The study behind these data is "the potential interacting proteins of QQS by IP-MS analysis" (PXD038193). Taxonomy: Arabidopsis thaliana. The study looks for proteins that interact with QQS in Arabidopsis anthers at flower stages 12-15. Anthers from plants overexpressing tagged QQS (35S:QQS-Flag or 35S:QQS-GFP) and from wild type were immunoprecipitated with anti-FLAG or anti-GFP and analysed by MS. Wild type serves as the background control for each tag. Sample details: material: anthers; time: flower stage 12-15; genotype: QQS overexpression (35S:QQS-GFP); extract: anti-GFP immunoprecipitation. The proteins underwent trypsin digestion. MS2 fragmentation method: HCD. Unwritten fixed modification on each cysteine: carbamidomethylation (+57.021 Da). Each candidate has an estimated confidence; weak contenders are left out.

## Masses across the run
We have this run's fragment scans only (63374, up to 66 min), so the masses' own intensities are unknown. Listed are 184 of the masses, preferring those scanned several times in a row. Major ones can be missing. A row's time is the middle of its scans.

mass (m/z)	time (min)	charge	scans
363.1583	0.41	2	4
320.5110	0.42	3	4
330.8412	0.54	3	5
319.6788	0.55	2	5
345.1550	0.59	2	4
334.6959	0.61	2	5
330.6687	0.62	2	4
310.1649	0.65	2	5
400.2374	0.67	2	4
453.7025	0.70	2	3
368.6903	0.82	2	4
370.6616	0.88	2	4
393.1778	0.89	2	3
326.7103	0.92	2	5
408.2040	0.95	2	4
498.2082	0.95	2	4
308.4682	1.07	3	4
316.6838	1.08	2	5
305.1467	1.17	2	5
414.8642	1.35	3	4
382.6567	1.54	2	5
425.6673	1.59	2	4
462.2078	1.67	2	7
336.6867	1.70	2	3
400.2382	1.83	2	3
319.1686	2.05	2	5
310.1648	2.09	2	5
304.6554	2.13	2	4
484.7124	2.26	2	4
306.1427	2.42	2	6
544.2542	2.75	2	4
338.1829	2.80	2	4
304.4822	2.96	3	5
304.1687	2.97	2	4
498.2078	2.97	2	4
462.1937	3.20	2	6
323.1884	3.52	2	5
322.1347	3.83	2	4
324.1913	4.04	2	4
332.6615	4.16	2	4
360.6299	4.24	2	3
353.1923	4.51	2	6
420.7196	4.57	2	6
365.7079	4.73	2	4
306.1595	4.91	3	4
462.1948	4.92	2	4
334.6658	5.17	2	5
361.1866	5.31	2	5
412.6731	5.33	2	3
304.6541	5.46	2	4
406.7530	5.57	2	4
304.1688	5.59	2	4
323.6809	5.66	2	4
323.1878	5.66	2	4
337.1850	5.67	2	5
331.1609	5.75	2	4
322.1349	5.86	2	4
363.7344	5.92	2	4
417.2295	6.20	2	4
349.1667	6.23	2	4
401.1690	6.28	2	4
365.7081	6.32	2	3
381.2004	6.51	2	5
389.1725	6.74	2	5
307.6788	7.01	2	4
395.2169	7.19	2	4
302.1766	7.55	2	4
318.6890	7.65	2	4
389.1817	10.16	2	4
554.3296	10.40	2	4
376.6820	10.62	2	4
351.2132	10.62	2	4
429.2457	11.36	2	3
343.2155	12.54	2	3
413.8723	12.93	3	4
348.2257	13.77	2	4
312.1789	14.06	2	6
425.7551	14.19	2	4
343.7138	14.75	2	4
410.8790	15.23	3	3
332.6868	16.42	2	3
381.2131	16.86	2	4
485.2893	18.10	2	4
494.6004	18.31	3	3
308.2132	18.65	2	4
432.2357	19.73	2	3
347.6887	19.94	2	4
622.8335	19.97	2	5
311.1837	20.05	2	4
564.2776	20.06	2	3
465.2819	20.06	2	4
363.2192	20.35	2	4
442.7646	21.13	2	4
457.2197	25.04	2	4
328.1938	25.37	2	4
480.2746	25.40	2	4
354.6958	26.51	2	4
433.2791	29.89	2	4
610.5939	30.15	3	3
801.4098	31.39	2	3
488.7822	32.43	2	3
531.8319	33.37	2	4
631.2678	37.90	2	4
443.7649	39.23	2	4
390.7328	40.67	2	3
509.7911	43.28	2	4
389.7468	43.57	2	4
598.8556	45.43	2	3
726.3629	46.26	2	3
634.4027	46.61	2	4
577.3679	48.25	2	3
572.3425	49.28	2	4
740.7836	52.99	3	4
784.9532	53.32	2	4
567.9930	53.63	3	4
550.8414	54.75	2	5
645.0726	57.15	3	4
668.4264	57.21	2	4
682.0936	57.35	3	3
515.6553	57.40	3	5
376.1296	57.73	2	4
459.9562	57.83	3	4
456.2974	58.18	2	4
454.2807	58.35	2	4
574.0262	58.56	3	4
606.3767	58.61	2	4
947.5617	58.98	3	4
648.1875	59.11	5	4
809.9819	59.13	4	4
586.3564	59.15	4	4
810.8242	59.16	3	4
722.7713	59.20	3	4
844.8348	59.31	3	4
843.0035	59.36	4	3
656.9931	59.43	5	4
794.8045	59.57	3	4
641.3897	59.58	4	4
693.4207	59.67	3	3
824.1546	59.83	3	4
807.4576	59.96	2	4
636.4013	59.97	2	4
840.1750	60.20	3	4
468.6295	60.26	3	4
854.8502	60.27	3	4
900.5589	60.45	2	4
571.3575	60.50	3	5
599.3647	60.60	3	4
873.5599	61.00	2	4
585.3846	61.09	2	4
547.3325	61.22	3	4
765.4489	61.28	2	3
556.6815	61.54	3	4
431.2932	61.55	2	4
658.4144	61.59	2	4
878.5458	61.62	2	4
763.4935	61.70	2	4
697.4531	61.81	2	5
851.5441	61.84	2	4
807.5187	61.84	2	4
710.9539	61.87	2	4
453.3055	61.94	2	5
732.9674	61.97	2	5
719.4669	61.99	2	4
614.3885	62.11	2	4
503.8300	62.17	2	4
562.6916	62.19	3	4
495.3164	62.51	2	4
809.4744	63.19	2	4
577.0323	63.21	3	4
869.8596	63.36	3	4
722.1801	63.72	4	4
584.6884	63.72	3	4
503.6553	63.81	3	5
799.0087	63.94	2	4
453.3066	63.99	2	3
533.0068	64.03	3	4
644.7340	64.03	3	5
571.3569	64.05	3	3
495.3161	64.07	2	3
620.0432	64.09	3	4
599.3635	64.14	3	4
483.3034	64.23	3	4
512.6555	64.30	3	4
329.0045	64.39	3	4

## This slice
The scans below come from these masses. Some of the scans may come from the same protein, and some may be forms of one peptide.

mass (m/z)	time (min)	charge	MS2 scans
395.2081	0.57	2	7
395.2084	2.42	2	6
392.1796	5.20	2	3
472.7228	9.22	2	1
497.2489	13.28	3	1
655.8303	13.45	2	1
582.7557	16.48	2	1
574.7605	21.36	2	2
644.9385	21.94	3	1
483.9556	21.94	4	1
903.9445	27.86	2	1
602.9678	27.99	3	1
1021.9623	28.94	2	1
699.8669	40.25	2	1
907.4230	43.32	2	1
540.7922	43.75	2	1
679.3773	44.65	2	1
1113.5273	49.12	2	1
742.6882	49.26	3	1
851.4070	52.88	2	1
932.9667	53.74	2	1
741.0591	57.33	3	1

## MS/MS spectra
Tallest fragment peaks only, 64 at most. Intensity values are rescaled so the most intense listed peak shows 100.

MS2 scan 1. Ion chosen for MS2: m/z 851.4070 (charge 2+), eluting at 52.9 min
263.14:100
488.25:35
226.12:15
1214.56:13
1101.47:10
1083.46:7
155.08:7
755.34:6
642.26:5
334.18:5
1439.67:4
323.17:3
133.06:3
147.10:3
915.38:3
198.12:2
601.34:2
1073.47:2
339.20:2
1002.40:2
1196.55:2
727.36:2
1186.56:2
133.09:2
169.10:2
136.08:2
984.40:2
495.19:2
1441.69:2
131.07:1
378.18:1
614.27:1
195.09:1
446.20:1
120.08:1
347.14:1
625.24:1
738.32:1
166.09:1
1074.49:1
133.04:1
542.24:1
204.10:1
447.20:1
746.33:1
Explained peaks:
166.09,y1 +F
263.14,y2 +P
334.18,y3 +A
488.25,y5 +PG
601.34,y6 +I
195.09,b2 +GH
495.19,b5 +ADN
642.26,b6 +F
755.34,b7 +I
915.38,b8 +C
1002.40,b9 +S
1101.47,b10 +V
1214.56,b11 +I
1439.67,b14 +PGA
625.24,b6-NH3
738.32,b7-NH3
984.40,b9-H2O
1083.46,b10-H2O
542.24,b10-H2O^2
1196.55,b11-H2O
614.27,a6
1186.56,a11
155.08,int PG
169.10,int AP
226.12,int PGA
323.17,int PGAP
339.20,int IPGA
347.14,int CSV
120.08,imm. F
133.04,imm. C(cam)
Interpretation: GHADNFICSVIPGAPF
Conf.: secure

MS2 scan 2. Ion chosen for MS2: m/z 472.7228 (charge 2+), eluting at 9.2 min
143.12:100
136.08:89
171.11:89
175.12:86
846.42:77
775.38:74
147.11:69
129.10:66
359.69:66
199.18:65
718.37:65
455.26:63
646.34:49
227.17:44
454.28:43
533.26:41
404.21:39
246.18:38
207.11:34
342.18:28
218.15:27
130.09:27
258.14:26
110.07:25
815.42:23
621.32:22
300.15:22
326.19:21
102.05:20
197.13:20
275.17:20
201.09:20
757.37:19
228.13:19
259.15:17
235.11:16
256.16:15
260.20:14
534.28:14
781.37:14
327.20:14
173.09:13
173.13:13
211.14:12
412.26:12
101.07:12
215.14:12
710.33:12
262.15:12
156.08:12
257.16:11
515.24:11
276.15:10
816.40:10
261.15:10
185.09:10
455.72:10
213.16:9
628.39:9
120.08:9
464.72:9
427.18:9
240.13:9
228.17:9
Explained peaks:
147.11,y1 +K
218.15,y2 +A
710.33,y6
781.37,y7 +A
235.11,b2 +YA
129.10,y1-H2O
130.09,y1-NH3
207.11,a2
102.05,imm. E
136.08,imm. Y
Interpretation: YAEYAEAK
Conf.: probable

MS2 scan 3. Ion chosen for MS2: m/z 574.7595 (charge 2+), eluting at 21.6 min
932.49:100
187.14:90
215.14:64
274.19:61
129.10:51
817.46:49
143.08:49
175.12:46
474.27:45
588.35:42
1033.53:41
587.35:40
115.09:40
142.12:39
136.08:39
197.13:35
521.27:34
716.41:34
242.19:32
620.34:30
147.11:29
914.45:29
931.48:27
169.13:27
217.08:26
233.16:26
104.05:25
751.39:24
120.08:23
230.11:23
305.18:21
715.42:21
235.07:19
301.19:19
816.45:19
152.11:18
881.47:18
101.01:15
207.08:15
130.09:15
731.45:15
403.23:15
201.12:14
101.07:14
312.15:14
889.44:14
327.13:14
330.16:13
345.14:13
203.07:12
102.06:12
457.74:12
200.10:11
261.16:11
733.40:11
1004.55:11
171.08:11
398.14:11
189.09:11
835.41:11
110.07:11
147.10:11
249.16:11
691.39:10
Explained peaks:
147.11,y1 +K
301.19,y3 +GP
521.27,y5 +GY
620.34,y6 +V
751.39,y7 +M
914.45,y8 +Y
235.07,b2 +M(ox)S
398.14,b3 +Y
129.10,y1-H2O
130.09,y1-NH3
171.08,b2-CH4SO
207.08,a2
104.05,imm. M
136.08,imm. Y
Interpretation: M(ox)SYMVGYGPK
Conf.: secure

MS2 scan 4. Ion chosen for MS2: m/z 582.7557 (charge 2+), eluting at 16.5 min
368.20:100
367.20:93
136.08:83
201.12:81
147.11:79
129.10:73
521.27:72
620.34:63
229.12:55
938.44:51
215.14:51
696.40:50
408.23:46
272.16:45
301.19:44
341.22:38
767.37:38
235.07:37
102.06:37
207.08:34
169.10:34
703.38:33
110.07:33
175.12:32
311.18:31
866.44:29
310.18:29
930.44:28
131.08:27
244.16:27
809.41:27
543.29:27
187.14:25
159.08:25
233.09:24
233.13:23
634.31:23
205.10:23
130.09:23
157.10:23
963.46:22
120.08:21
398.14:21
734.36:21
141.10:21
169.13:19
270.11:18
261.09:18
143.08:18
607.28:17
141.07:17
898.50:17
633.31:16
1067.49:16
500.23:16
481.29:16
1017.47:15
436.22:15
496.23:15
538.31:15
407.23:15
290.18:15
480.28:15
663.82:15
Compared with scan 3, this peptide measures about 15.99 Da heavier. Recurring here: scan 3's b2, b3, y1, y3, y5 and y6. Moved by the same mass: that scan's y7 to 767.37, y8 to 930.44.
Explained peaks:
147.11,y1 +K
244.16,y2 +P
301.19,y3 +G
521.27,y5 +GY
620.34,y6 +V
767.37,y7 +M(ox)
930.44,y8 +Y
1017.47,y9 +S
235.07,b2 +M(ox)S
398.14,b3 +Y
129.10,y1-H2O
130.09,y1-NH3
703.38,y7-CH4SO
866.44,y8-CH4SO
500.23,y9-H2O^2
207.08,a2
136.08,imm. Y
Interpretation: M(ox)SYM(ox)VGYGPK
Conf.: secure

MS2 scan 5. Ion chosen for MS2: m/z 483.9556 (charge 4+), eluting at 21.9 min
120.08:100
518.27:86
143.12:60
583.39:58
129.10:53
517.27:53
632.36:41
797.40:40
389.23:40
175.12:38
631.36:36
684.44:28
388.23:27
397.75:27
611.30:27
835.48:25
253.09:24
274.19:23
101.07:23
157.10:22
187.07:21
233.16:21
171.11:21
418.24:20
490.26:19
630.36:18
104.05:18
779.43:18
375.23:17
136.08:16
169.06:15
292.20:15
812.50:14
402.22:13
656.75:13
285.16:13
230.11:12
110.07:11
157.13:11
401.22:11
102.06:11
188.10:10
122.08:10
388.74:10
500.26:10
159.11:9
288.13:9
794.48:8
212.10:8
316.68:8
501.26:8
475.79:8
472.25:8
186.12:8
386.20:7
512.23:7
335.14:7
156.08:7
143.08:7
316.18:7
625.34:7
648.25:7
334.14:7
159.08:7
Explained peaks:
175.12,y1 +R
274.19,y2 +V
375.23,y3 +T
490.26,y4 +D
253.09,b2 +DH
656.75,b10^2
472.25,y4-H2O
648.25,b10-NH3^2
102.06,imm. E
104.05,imm. M
110.07,imm. H
Interpretation: DHSCWERPEDMDTVR
Conf.: probable

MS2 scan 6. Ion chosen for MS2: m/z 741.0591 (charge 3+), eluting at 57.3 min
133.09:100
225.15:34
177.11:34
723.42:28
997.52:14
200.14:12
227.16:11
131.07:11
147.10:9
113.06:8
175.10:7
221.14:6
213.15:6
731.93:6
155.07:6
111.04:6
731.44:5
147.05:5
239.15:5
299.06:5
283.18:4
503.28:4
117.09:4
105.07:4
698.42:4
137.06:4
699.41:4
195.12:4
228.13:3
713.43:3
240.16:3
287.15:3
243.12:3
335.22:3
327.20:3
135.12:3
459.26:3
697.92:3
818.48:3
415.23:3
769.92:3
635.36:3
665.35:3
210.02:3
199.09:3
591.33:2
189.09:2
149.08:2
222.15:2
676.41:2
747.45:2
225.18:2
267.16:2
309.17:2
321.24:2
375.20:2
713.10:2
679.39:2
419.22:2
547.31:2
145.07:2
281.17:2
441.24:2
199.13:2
Explained peaks:
676.41,y6
747.45,y7 +A
818.48,y8 +A
769.92,y16^2
997.52,y21^2
665.35,y21^3
228.13,b2 +NI
200.14,a2
Interpretation: NIPGSDVAAETAAALAAAAIVFR, carrying a sodium ion in place of a proton (+21.982 Da) at an undetermined site
Conf.: uncertain

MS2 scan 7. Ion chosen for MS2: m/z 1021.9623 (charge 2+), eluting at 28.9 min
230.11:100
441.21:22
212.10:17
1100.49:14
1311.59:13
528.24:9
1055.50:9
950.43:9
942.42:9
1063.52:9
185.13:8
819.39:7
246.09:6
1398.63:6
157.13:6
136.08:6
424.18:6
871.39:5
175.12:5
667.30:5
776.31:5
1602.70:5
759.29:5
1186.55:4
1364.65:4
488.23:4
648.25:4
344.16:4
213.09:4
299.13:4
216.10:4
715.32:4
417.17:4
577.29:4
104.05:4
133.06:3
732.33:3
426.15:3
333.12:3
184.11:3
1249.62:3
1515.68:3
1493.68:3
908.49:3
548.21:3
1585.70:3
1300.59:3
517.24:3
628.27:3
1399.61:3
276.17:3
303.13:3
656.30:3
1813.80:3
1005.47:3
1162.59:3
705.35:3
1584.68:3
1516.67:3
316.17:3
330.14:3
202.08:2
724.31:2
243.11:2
Explained peaks:
133.06,y1 +N
230.11,y2 +P
344.16,y3 +N
441.21,y4 +P
528.24,y5 +S
656.30,y6 +Q
667.30,b5
724.31,b6 +G
871.39,b7 +F
942.42,b8 +A
1055.50,b9 +I
1186.55,b10 +M
1300.59,b11 +N
1515.68,b13 +SQ
1602.70,b14 +S
1813.80,b16 +PN
212.10,y2-H2O
213.09,y2-NH3
424.18,y4-NH3
1584.68,b14-H2O
1585.70,b14-NH3
157.13,int AI-CO
185.13,int AI
202.08,int NS
216.10,int SQ
246.09,int MN
299.13,int SPN
303.13,int SQS
316.17,int AIM
330.14,int NSQ
417.17,int NSQS
426.15,int QCH
104.05,imm. M
Interpretation: IQCHQGFAIMNSQSPNPN
Conf.: secure

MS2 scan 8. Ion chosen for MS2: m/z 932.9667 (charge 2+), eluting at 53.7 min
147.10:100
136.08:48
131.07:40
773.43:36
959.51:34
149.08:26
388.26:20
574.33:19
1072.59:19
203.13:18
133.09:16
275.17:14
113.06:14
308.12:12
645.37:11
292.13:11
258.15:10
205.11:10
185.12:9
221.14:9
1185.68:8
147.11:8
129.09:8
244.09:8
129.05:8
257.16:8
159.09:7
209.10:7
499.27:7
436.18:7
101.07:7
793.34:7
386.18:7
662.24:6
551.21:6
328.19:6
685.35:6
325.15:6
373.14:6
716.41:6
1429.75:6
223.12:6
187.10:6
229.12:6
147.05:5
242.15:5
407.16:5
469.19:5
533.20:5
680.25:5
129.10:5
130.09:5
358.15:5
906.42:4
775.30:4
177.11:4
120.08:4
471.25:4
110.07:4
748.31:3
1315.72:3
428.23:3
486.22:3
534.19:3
Explained peaks:
147.11,y1 +K
275.17,y2 +Q
388.26,y3 +L
574.33,y4 +W
645.37,y5 +A
716.41,y6 +A
773.43,y7 +G
959.51,y8 +W
1072.59,y9 +L
1185.68,y10 +L
1429.75,y12 +DE
308.12,b3 +SGY
436.18,b4 +Q
551.21,b5 +D
680.25,b6 +E
793.34,b7 +L
906.42,b8 +L
129.10,y1-H2O
130.09,y1-NH3
257.16,y2-H2O
258.15,y2-NH3
533.20,b5-H2O
534.19,b5-NH3
662.24,b6-H2O
242.15,int LQ
244.09,int QD
292.13,int YQ
373.14,int QDE
386.18,int WGAA
407.16,int YQD
428.23,int WLQ
486.22,int QDEL
499.27,int AWLQ
101.07,imm. Q
136.08,imm. Y
159.09,imm. W
Interpretation: SGYQDELLWGAAWLQK
Conf.: secure

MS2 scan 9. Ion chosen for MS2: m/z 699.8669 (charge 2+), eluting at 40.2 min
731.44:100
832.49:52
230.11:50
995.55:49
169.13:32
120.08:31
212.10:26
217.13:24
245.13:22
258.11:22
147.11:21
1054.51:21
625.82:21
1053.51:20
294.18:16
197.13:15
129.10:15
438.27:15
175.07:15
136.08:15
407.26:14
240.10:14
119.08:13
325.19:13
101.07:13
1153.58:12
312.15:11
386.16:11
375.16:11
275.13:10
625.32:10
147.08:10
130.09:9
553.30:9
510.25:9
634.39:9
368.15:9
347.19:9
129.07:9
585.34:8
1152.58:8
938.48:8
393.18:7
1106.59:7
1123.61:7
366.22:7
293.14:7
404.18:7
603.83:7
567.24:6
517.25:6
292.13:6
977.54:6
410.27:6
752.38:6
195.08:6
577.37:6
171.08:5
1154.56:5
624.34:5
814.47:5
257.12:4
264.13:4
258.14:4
Explained peaks:
147.11,y1 +K
294.18,y2 +F
407.26,y3 +L
577.37,y5 +GL
634.39,y6 +G
731.44,y7 +P
366.22,y7^2
832.49,y8 +T
995.55,y9 +Y
1123.61,y10 +Q
175.07,b2 +SS
404.18,b4 +TQ
567.24,b5 +Y
129.10,y1-H2O
130.09,y1-NH3
814.47,y8-H2O
977.54,y9-H2O
1106.59,y10-NH3
553.30,y10-H2O^2
603.83,y11-H2O^2
258.11,b3-H2O
386.16,b4-H2O
147.08,a2
212.10,int PGG
230.11,int TQ
264.13,int QY-CO
292.13,int QY
325.19,int PGGL
375.16,int TQY-H2O
393.18,int TQY
438.27,int PGGLL
585.34,int PGGLLF
101.07,imm. Q
120.08,imm. F
136.08,imm. Y
Interpretation: SSTQYTPGGLLFK
Conf.: secure

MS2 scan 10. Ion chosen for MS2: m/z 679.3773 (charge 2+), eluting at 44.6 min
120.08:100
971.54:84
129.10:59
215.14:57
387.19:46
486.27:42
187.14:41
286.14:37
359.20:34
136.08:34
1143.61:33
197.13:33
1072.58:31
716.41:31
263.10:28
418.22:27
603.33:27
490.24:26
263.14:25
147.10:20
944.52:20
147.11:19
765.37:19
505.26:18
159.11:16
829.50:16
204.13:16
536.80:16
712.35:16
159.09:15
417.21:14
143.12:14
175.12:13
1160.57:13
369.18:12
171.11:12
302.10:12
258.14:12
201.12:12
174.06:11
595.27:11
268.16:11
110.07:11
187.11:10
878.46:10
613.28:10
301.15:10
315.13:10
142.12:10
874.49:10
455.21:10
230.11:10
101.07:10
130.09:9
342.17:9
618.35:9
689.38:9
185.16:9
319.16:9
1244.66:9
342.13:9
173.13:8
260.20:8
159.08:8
Explained peaks:
175.12,y1 +R
359.20,y3 +PS
490.24,y4 +M
603.33,y5 +L
716.41,y6 +L
829.50,y7 +I
944.52,y8 +D
1072.58,y10 +GA
536.80,y10^2
1143.61,y11 +A
1244.66,y12 +T
215.14,b2 +IT
342.17,y3-NH3
197.13,b2-H2O
268.16,b3-H2O
187.14,a2
230.11,int TAG
301.15,int TAGA
315.13,int AGAD
Interpretation: ITAGADILLMPSR
Conf.: secure

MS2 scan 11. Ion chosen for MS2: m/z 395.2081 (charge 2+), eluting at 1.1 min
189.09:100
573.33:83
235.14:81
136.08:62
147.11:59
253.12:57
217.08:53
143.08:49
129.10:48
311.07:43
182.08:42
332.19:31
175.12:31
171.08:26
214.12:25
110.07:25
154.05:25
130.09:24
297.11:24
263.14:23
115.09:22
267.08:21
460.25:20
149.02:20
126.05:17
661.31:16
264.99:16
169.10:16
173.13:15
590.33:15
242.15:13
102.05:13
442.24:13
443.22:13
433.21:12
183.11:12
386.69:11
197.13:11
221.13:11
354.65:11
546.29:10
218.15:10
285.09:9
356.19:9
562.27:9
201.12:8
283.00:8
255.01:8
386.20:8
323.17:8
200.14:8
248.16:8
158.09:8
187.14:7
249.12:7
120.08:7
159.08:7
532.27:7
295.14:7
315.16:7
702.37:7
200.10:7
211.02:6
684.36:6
Explained peaks:
147.11,y1 +K
218.15,y2 +A
332.19,y3 +N
460.25,y4 +Q
573.33,y5 +L
702.37,y6 +E
217.08,b2 +SE
129.10,y1-H2O
130.09,y1-NH3
200.14,y2-H2O
201.12,y2-NH3
315.16,y3-NH3
442.24,y4-H2O
443.22,y4-NH3
684.36,y6-H2O
189.09,a2
386.20,precursor-H2O^2
386.69,precursor-NH3^2
356.19,int LQN
102.05,imm. E
Interpretation: SELQNAK
Conf.: probable
Close rivals: SEIQNAK (outside chance)

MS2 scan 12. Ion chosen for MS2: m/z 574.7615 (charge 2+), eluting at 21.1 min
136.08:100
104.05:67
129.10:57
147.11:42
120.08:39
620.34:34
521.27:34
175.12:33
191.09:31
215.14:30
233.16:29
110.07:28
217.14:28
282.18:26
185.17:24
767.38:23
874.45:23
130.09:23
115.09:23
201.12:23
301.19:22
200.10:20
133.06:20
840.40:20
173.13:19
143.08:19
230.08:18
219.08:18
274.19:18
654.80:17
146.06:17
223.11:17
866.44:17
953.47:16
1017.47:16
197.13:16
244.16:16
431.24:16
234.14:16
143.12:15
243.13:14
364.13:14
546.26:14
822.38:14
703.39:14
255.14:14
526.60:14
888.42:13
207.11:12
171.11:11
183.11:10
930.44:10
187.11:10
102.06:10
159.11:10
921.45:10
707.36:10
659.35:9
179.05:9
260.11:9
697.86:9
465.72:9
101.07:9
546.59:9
The same precursor as scan 3. A modification may sit on another residue here, which would move the fragments between the two sites. Shared peaks include scan 3's y1, y3, y5 and y6.
Explained peaks:
147.11,y1 +K
244.16,y2 +P
301.19,y3 +G
521.27,y5 +GY
620.34,y6 +V
767.38,y7 +M(ox)
930.44,y8 +Y
465.72,y8^2
1017.47,y9 +S
219.08,b2 +MS
129.10,y1-H2O
130.09,y1-NH3
866.44,y8-CH4SO
953.47,y9-CH4SO
364.13,b3-H2O
191.09,a2
104.05,imm. M
136.08,imm. Y
Interpretation: MSYM(ox)VGYGPK
Conf.: secure

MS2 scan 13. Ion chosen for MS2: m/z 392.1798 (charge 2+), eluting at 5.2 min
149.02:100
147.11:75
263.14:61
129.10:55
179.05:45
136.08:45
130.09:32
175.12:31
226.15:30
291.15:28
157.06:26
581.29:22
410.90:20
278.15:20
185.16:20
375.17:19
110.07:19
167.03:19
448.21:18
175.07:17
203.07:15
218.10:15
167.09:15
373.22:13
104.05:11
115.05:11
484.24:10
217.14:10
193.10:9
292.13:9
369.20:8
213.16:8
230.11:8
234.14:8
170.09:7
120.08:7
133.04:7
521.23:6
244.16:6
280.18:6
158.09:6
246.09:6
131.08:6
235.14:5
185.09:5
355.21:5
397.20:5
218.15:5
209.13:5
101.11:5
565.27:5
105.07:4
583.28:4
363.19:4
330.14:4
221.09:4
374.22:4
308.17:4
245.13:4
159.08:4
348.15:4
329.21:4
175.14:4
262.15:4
Explained peaks:
147.11,y1 +K
234.14,y2 +S
397.20,y3 +Y
484.24,y4 +S
581.29,y5 +P
291.15,y5^2
203.07,b2 +SD
129.10,y1-H2O
130.09,y1-NH3
175.07,a2
330.14,int PSY-H2O
348.15,int PSY
101.11,imm. K
136.08,imm. Y
Interpretation: SDPSYSK
Conf.: favoured

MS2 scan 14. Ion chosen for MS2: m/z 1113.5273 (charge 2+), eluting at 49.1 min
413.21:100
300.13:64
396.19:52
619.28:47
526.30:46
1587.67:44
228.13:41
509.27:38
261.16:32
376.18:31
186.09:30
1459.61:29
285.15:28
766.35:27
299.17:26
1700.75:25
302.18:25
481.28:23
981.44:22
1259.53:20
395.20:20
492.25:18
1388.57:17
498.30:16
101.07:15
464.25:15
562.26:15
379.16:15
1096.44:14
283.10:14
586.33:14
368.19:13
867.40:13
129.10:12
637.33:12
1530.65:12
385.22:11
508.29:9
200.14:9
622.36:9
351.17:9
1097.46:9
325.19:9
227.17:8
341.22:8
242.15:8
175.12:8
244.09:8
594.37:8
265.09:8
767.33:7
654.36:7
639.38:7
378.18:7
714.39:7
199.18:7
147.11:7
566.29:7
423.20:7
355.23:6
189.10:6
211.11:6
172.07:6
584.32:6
Explained peaks:
147.11,y1 +K
261.16,y2 +N
376.18,y3 +D
562.26,y4 +W
619.28,y5 +G
766.35,y6 +F
867.40,y7 +T
981.44,y8 +N
1259.53,y10 +YD
1388.57,y11 +E
1459.61,y12 +A
1530.65,y13 +A
1587.67,y14 +G
1700.75,y15 +L
228.13,b2 +IN
285.15,b3 +G
413.21,b4 +Q
526.30,b5 +I
639.38,b6 +L
129.10,y1-H2O
211.11,b2-NH3
395.20,b4-H2O
396.19,b4-NH3
508.29,b5-H2O
509.27,b5-NH3
622.36,b6-NH3
200.14,a2
385.22,a4
498.30,a5
172.07,int NG
186.09,int GQ
199.18,int IL-CO
227.17,int IL
242.15,int QI
299.17,int GQI
300.13,int NGQ
355.23,int QIL
101.07,imm. Q
Interpretation: INGQILGAAEYDNTFGWDNK
Conf.: secure

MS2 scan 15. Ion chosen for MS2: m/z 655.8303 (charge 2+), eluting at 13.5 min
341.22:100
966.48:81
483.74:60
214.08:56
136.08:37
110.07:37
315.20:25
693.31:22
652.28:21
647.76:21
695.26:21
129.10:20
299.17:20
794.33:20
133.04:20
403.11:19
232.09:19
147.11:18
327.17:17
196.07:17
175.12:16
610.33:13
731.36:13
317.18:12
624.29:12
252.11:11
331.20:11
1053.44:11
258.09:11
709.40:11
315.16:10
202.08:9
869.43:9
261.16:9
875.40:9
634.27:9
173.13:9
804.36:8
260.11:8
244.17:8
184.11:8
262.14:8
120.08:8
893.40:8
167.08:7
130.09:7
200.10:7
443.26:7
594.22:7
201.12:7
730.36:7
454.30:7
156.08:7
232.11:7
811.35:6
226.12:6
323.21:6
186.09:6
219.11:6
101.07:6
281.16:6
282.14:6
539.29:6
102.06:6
Explained peaks:
147.11,y1 +K
315.20,y3 +PA
539.29,y5 +SH
610.33,y6 +A
709.40,y7 +V
869.43,y8 +C
966.48,y9 +P
483.74,y9^2
232.09,b3 +GSS
129.10,y1-H2O
130.09,y1-NH3
201.12,y2-NH3
214.08,b3-H2O
327.17,b4-H2O
652.28,int PCVASH
110.07,imm. H
133.04,imm. C(cam)
Interpretation: GSSLPCVASHPAK
Conf.: secure

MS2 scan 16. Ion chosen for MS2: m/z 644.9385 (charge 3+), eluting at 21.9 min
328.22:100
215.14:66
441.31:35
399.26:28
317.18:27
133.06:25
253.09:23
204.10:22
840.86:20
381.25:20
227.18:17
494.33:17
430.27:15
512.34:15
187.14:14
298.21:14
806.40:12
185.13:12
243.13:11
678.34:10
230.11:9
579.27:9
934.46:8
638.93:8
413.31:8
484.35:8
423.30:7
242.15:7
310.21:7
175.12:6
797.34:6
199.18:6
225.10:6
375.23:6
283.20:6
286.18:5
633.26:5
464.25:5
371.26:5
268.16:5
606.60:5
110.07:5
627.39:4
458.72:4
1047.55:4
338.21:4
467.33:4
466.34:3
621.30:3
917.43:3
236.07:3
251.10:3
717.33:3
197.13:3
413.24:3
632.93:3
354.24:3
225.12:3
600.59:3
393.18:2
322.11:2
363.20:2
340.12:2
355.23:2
Same neutral mass as scan 5, at another charge and at about the same time. Recurring here: that scan's b2, y1 and y3.
Explained peaks:
175.12,y1 +R
375.23,y3 +TV
621.30,y5 +MD
717.33,y11^2
797.34,y12^2 +C
840.86,y13^2 +S
606.60,y14^3 +H
253.09,b2 +DH
340.12,b3 +S
322.11,b3-H2O
225.10,a2
638.93,precursor-H2O^3
110.07,imm. H
Interpretation: DHSCWERPEDMDTVR
Conf.: probable

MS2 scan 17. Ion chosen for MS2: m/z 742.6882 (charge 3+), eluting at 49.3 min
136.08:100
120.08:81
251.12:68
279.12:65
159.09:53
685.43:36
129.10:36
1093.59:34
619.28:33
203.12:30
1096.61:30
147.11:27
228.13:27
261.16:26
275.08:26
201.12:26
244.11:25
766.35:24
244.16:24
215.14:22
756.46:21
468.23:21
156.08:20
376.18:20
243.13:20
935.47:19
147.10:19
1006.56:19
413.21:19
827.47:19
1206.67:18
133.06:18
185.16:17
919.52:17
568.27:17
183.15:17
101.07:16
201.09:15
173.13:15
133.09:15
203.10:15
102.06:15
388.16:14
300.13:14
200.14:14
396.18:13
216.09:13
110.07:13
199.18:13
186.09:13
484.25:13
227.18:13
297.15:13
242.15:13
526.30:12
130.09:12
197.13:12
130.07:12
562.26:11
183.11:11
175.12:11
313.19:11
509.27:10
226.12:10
The same neutral mass as scan 14, in a different charge state and at about the same time. Shared peaks include scan 14's b2, b4, b5, y1, y2, y4, y5 and y6.
Explained peaks:
147.11,y1 +K
261.16,y2 +N
562.26,y4 +WD
619.28,y5 +G
766.35,y6 +F
228.13,b2 +IN
413.21,b4 +GQ
526.30,b5 +I
129.10,y1-H2O
130.09,y1-NH3
396.18,b4-NH3
509.27,b5-NH3
200.14,a2
242.15,int LGA
313.19,int LGAA
101.07,imm. Q
102.06,imm. E
120.08,imm. F
136.08,imm. Y
159.09,imm. W
Interpretation: INGQILGAAEYDNTFGWDNK
Conf.: probable

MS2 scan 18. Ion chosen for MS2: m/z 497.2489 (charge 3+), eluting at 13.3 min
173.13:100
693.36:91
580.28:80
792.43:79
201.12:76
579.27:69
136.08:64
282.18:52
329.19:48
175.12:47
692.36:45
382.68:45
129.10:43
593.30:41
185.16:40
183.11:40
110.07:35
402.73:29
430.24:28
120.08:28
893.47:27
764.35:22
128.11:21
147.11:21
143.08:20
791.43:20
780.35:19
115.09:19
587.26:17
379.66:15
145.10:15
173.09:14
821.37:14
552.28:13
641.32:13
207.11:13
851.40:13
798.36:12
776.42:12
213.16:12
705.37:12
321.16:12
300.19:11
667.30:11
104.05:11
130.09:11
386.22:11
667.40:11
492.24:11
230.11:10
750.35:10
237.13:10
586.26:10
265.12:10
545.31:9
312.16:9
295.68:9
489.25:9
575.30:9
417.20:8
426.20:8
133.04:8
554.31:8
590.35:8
Explained peaks:
175.12,y1 +R
329.19,y3 +PG
430.24,y4 +T
593.30,y5 +Y
201.12,b2 +TV
300.19,b3 +V
798.36,b8
312.16,y3-NH3
207.11,y4-NH3^2
183.11,b2-H2O
282.18,b3-H2O
579.27,b5-H2O
780.35,b8-H2O
173.13,a2
237.13,int VH
265.12,int YT
110.07,imm. H
133.04,imm. C(cam)
136.08,imm. Y
Interpretation: TVVHCGGSVYTPGR
Conf.: probable

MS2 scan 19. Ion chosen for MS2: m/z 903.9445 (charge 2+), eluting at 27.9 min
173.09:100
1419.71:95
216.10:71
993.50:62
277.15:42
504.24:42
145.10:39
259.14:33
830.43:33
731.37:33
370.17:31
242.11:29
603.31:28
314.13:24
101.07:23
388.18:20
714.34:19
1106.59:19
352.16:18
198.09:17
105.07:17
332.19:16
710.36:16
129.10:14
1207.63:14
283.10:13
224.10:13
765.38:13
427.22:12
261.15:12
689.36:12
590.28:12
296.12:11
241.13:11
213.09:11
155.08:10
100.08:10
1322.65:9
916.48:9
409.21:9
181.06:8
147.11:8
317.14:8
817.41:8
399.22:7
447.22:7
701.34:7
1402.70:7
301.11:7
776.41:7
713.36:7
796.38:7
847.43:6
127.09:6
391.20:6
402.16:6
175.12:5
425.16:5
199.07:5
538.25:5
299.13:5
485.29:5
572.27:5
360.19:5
Explained peaks:
147.11,y1 +K
261.15,y2 +N
332.19,y3 +A
447.22,y4 +D
504.24,y5 +G
603.31,y6 +V
731.37,y7 +Q
830.43,y8 +V
993.50,y9 +Y
1106.59,y10 +I
1207.63,y11 +T
1322.65,y12 +D
1419.71,y13 +P
710.36,y13^2
173.09,b2 +AT
388.18,b4 +SQ
129.10,y1-H2O
713.36,y7-H2O
714.34,y7-NH3
765.38,y14-H2O^2
155.08,b2-H2O
242.11,b3-H2O
370.17,b4-H2O
796.38,b8-H2O
145.10,a2
360.19,a4
198.09,int SQ-H2O
213.09,int PD
216.10,int SQ
296.12,int PDT-H2O
299.13,int TSQ-H2O
301.11,int DAN
314.13,int PDT
317.14,int TSQ
391.20,int YVQ
427.22,int PDTI
590.28,int PDTIY
101.07,imm. Q
Interpretation: ATSQPDTIYVQVGDANK
Conf.: secure

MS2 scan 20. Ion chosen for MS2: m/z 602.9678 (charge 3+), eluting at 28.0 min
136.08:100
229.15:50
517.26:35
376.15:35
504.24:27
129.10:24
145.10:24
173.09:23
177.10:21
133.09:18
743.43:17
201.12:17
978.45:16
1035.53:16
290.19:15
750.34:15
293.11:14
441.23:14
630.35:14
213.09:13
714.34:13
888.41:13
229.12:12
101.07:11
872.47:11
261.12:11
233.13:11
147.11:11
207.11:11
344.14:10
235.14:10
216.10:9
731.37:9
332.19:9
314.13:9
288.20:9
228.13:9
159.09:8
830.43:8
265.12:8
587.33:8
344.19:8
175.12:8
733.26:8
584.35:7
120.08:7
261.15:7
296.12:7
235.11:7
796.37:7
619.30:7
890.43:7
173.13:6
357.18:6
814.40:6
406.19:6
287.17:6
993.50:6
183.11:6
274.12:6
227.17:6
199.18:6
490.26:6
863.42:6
The same neutral mass as scan 19, at another charge and at about the same time. Shared peaks include scan 19's b2, y1, y2, y3, y5, y7, y8 and y9.
Explained peaks:
147.11,y1 +K
261.15,y2 +N
332.19,y3 +A
504.24,y5 +GD
731.37,y7 +QV
830.43,y8 +V
993.50,y9 +Y
173.09,b2 +AT
814.40,b8
129.10,y1-H2O
714.34,y7-NH3
357.18,y7-H2O^2
796.37,b8-H2O
145.10,a2
296.12,int PDT-H2O
314.13,int PDT
101.07,imm. Q
136.08,imm. Y
Interpretation: ATSQPDTIYVQVGDANK
Conf.: secure

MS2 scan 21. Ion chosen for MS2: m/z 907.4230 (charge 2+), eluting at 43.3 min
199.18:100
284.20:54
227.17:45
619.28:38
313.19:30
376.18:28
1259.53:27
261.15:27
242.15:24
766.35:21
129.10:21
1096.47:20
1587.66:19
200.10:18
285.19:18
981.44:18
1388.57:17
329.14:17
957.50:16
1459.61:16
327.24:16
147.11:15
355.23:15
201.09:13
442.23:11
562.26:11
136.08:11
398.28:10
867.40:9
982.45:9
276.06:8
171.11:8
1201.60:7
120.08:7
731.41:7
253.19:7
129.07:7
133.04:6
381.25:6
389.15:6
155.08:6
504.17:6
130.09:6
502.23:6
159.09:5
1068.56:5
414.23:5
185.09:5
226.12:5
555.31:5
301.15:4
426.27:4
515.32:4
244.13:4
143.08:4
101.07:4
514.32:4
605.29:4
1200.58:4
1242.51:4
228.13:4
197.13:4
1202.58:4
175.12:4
Against scan 14, this peptide measures about 412.21 Da lighter. Recurring here: scan 14's y5, y6, y7, y8, y10, y11, y12 and y14. Moved by the same mass: that scan's b6 to 227.17 (b2 here).
Explained peaks:
147.11,y1 +K
261.15,y2 +N
376.18,y3 +D
562.26,y4 +W
619.28,y5 +G
766.35,y6 +F
867.40,y7 +T
981.44,y8 +N
1096.47,y9 +D
1259.53,y10 +Y
1388.57,y11 +E
1459.61,y12 +A
1587.66,y14 +GA
227.17,b2 +IL
284.20,b3 +G
355.23,b4 +A
426.27,b5 +A
555.31,b6 +E
129.10,y1-H2O
130.09,y1-NH3
244.13,y2-NH3
1242.51,y10-NH3
199.18,a2
327.24,a4
398.28,a5
101.07,int GA-CO
129.07,int GA
143.08,int AA
171.11,int LG
200.10,int GAA
201.09,int AE
242.15,int LGA
313.19,int LGAA
329.14,int GAAE
120.08,imm. F
136.08,imm. Y
159.09,imm. W
Interpretation: ILGAAEYDNTFGWDNK
Conf.: secure

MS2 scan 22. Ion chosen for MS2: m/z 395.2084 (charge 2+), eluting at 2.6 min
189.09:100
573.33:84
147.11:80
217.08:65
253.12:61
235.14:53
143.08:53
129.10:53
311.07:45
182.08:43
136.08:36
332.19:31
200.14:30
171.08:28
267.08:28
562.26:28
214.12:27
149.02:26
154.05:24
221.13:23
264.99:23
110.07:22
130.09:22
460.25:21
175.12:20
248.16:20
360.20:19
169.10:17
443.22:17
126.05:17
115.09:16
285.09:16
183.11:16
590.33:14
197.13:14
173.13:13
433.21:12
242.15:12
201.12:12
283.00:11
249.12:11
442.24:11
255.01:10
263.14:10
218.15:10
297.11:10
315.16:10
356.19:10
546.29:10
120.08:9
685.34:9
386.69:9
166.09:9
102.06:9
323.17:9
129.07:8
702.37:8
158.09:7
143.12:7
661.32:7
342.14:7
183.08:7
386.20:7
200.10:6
The same precursor as scan 11, but 2 min later. Recurring here: that scan's b2, y1, y2, y3, y4, y5 and y6.
Explained peaks:
147.11,y1 +K
218.15,y2 +A
332.19,y3 +N
460.25,y4 +Q
573.33,y5 +L
702.37,y6 +E
217.08,b2 +SE
129.10,y1-H2O
130.09,y1-NH3
200.14,y2-H2O
201.12,y2-NH3
315.16,y3-NH3
442.24,y4-H2O
443.22,y4-NH3
685.34,y6-NH3
189.09,a2
386.20,precursor-H2O^2
386.69,precursor-NH3^2
356.19,int LQN
102.06,imm. E
Interpretation: SELQNAK
Conf.: probable
Close rivals: SEIQNAK (outside chance)

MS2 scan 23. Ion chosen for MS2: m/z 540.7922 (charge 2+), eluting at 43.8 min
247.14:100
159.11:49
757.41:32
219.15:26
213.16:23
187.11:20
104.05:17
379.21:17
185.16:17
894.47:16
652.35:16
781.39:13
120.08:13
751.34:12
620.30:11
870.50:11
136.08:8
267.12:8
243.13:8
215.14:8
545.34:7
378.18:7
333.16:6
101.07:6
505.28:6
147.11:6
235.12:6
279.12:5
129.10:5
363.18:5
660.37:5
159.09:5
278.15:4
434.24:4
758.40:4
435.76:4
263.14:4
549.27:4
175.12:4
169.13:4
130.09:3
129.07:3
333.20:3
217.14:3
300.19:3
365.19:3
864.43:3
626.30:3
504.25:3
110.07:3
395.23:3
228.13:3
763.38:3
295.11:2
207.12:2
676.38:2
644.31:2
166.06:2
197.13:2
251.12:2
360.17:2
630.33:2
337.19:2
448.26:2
Explained peaks:
147.11,y1 +K
278.15,y2 +M
448.26,y4 +GL
505.28,y5 +G
652.35,y6 +F
781.39,y7 +E
894.47,y8 +I
187.11,b2 +SV
300.19,b3 +I
129.10,y1-H2O
130.09,y1-NH3
763.38,y7-H2O
159.11,a2
228.13,int GGL
104.05,imm. M
120.08,imm. F
Interpretation: SVIEFGGLMK
Conf.: secure

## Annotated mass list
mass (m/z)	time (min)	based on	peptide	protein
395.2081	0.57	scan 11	SELQNAK	At4g02290 (or a close relative)
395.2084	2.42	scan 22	SELQNAK	At4g02290 (or a close relative)
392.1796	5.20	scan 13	SDPSYSK (uncertain)	At4g02290, if the peptide is right
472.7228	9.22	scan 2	YAEYAEAK	SS2
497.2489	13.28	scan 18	TVVHCGGSVYTPGR	At4g02290
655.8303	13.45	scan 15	GSSLPCVASHPAK	At4g02290
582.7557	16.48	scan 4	M(ox)SYM(ox)VGYGPK	At4g02290
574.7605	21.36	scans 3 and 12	MSYM(ox)VGYGPK	At4g02290
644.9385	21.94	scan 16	DHSCWERPEDMDTVR	At4g02290
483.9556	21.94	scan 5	DHSCWERPEDMDTVR	At4g02290
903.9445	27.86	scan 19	ATSQPDTIYVQVGDANK	At4g02290
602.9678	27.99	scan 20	ATSQPDTIYVQVGDANK	At4g02290
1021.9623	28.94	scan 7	IQCHQGFAIMNSQSPNPN	At4g02290
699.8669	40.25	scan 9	SSTQYTPGGLLFK	At4g02290
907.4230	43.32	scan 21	ILGAAEYDNTFGWDNK	At4g02290
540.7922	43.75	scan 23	SVIEFGGLMK	At4g02290
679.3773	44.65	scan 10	ITAGADILLMPSR	SS2
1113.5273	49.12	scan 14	INGQILGAAEYDNTFGWDNK	At4g02290
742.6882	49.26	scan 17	INGQILGAAEYDNTFGWDNK	At4g02290
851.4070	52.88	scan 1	GHADNFICSVIPGAPF	At4g02290
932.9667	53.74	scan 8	SGYQDELLWGAAWLQK	At4g02290 (or a close relative)
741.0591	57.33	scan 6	NIPGSDVAAETAAALAAAAIVFR + a sodium ion in place of a proton (+21.982 Da) (site open) (only a guess)	At4g02290, if the peptide is right

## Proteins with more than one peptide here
- Scans 1, 3, 4, 5, 7, 8, 9, 11, 12, 14, 15, 16, 17, 18, 19, 20, 21, 22 and 23: 13 peptides of Endoglucanase 17 (At4g02290, O81416). These scans cover residues 123-139, 152-183, 257-272, 285-304, 329-357, 385-398, 418-427 and 436-466 of its 516 residues. 2 of the peptides could also come from a close relative. Scans 6 and 13 may belong here too.
- Scans 2 and 10: 2 peptides of Starch synthase 2, chloroplastic/amyloplastic (SS2, Q9MAC8). These scans cover residues 344-351 and 677-689 of its 792 residues.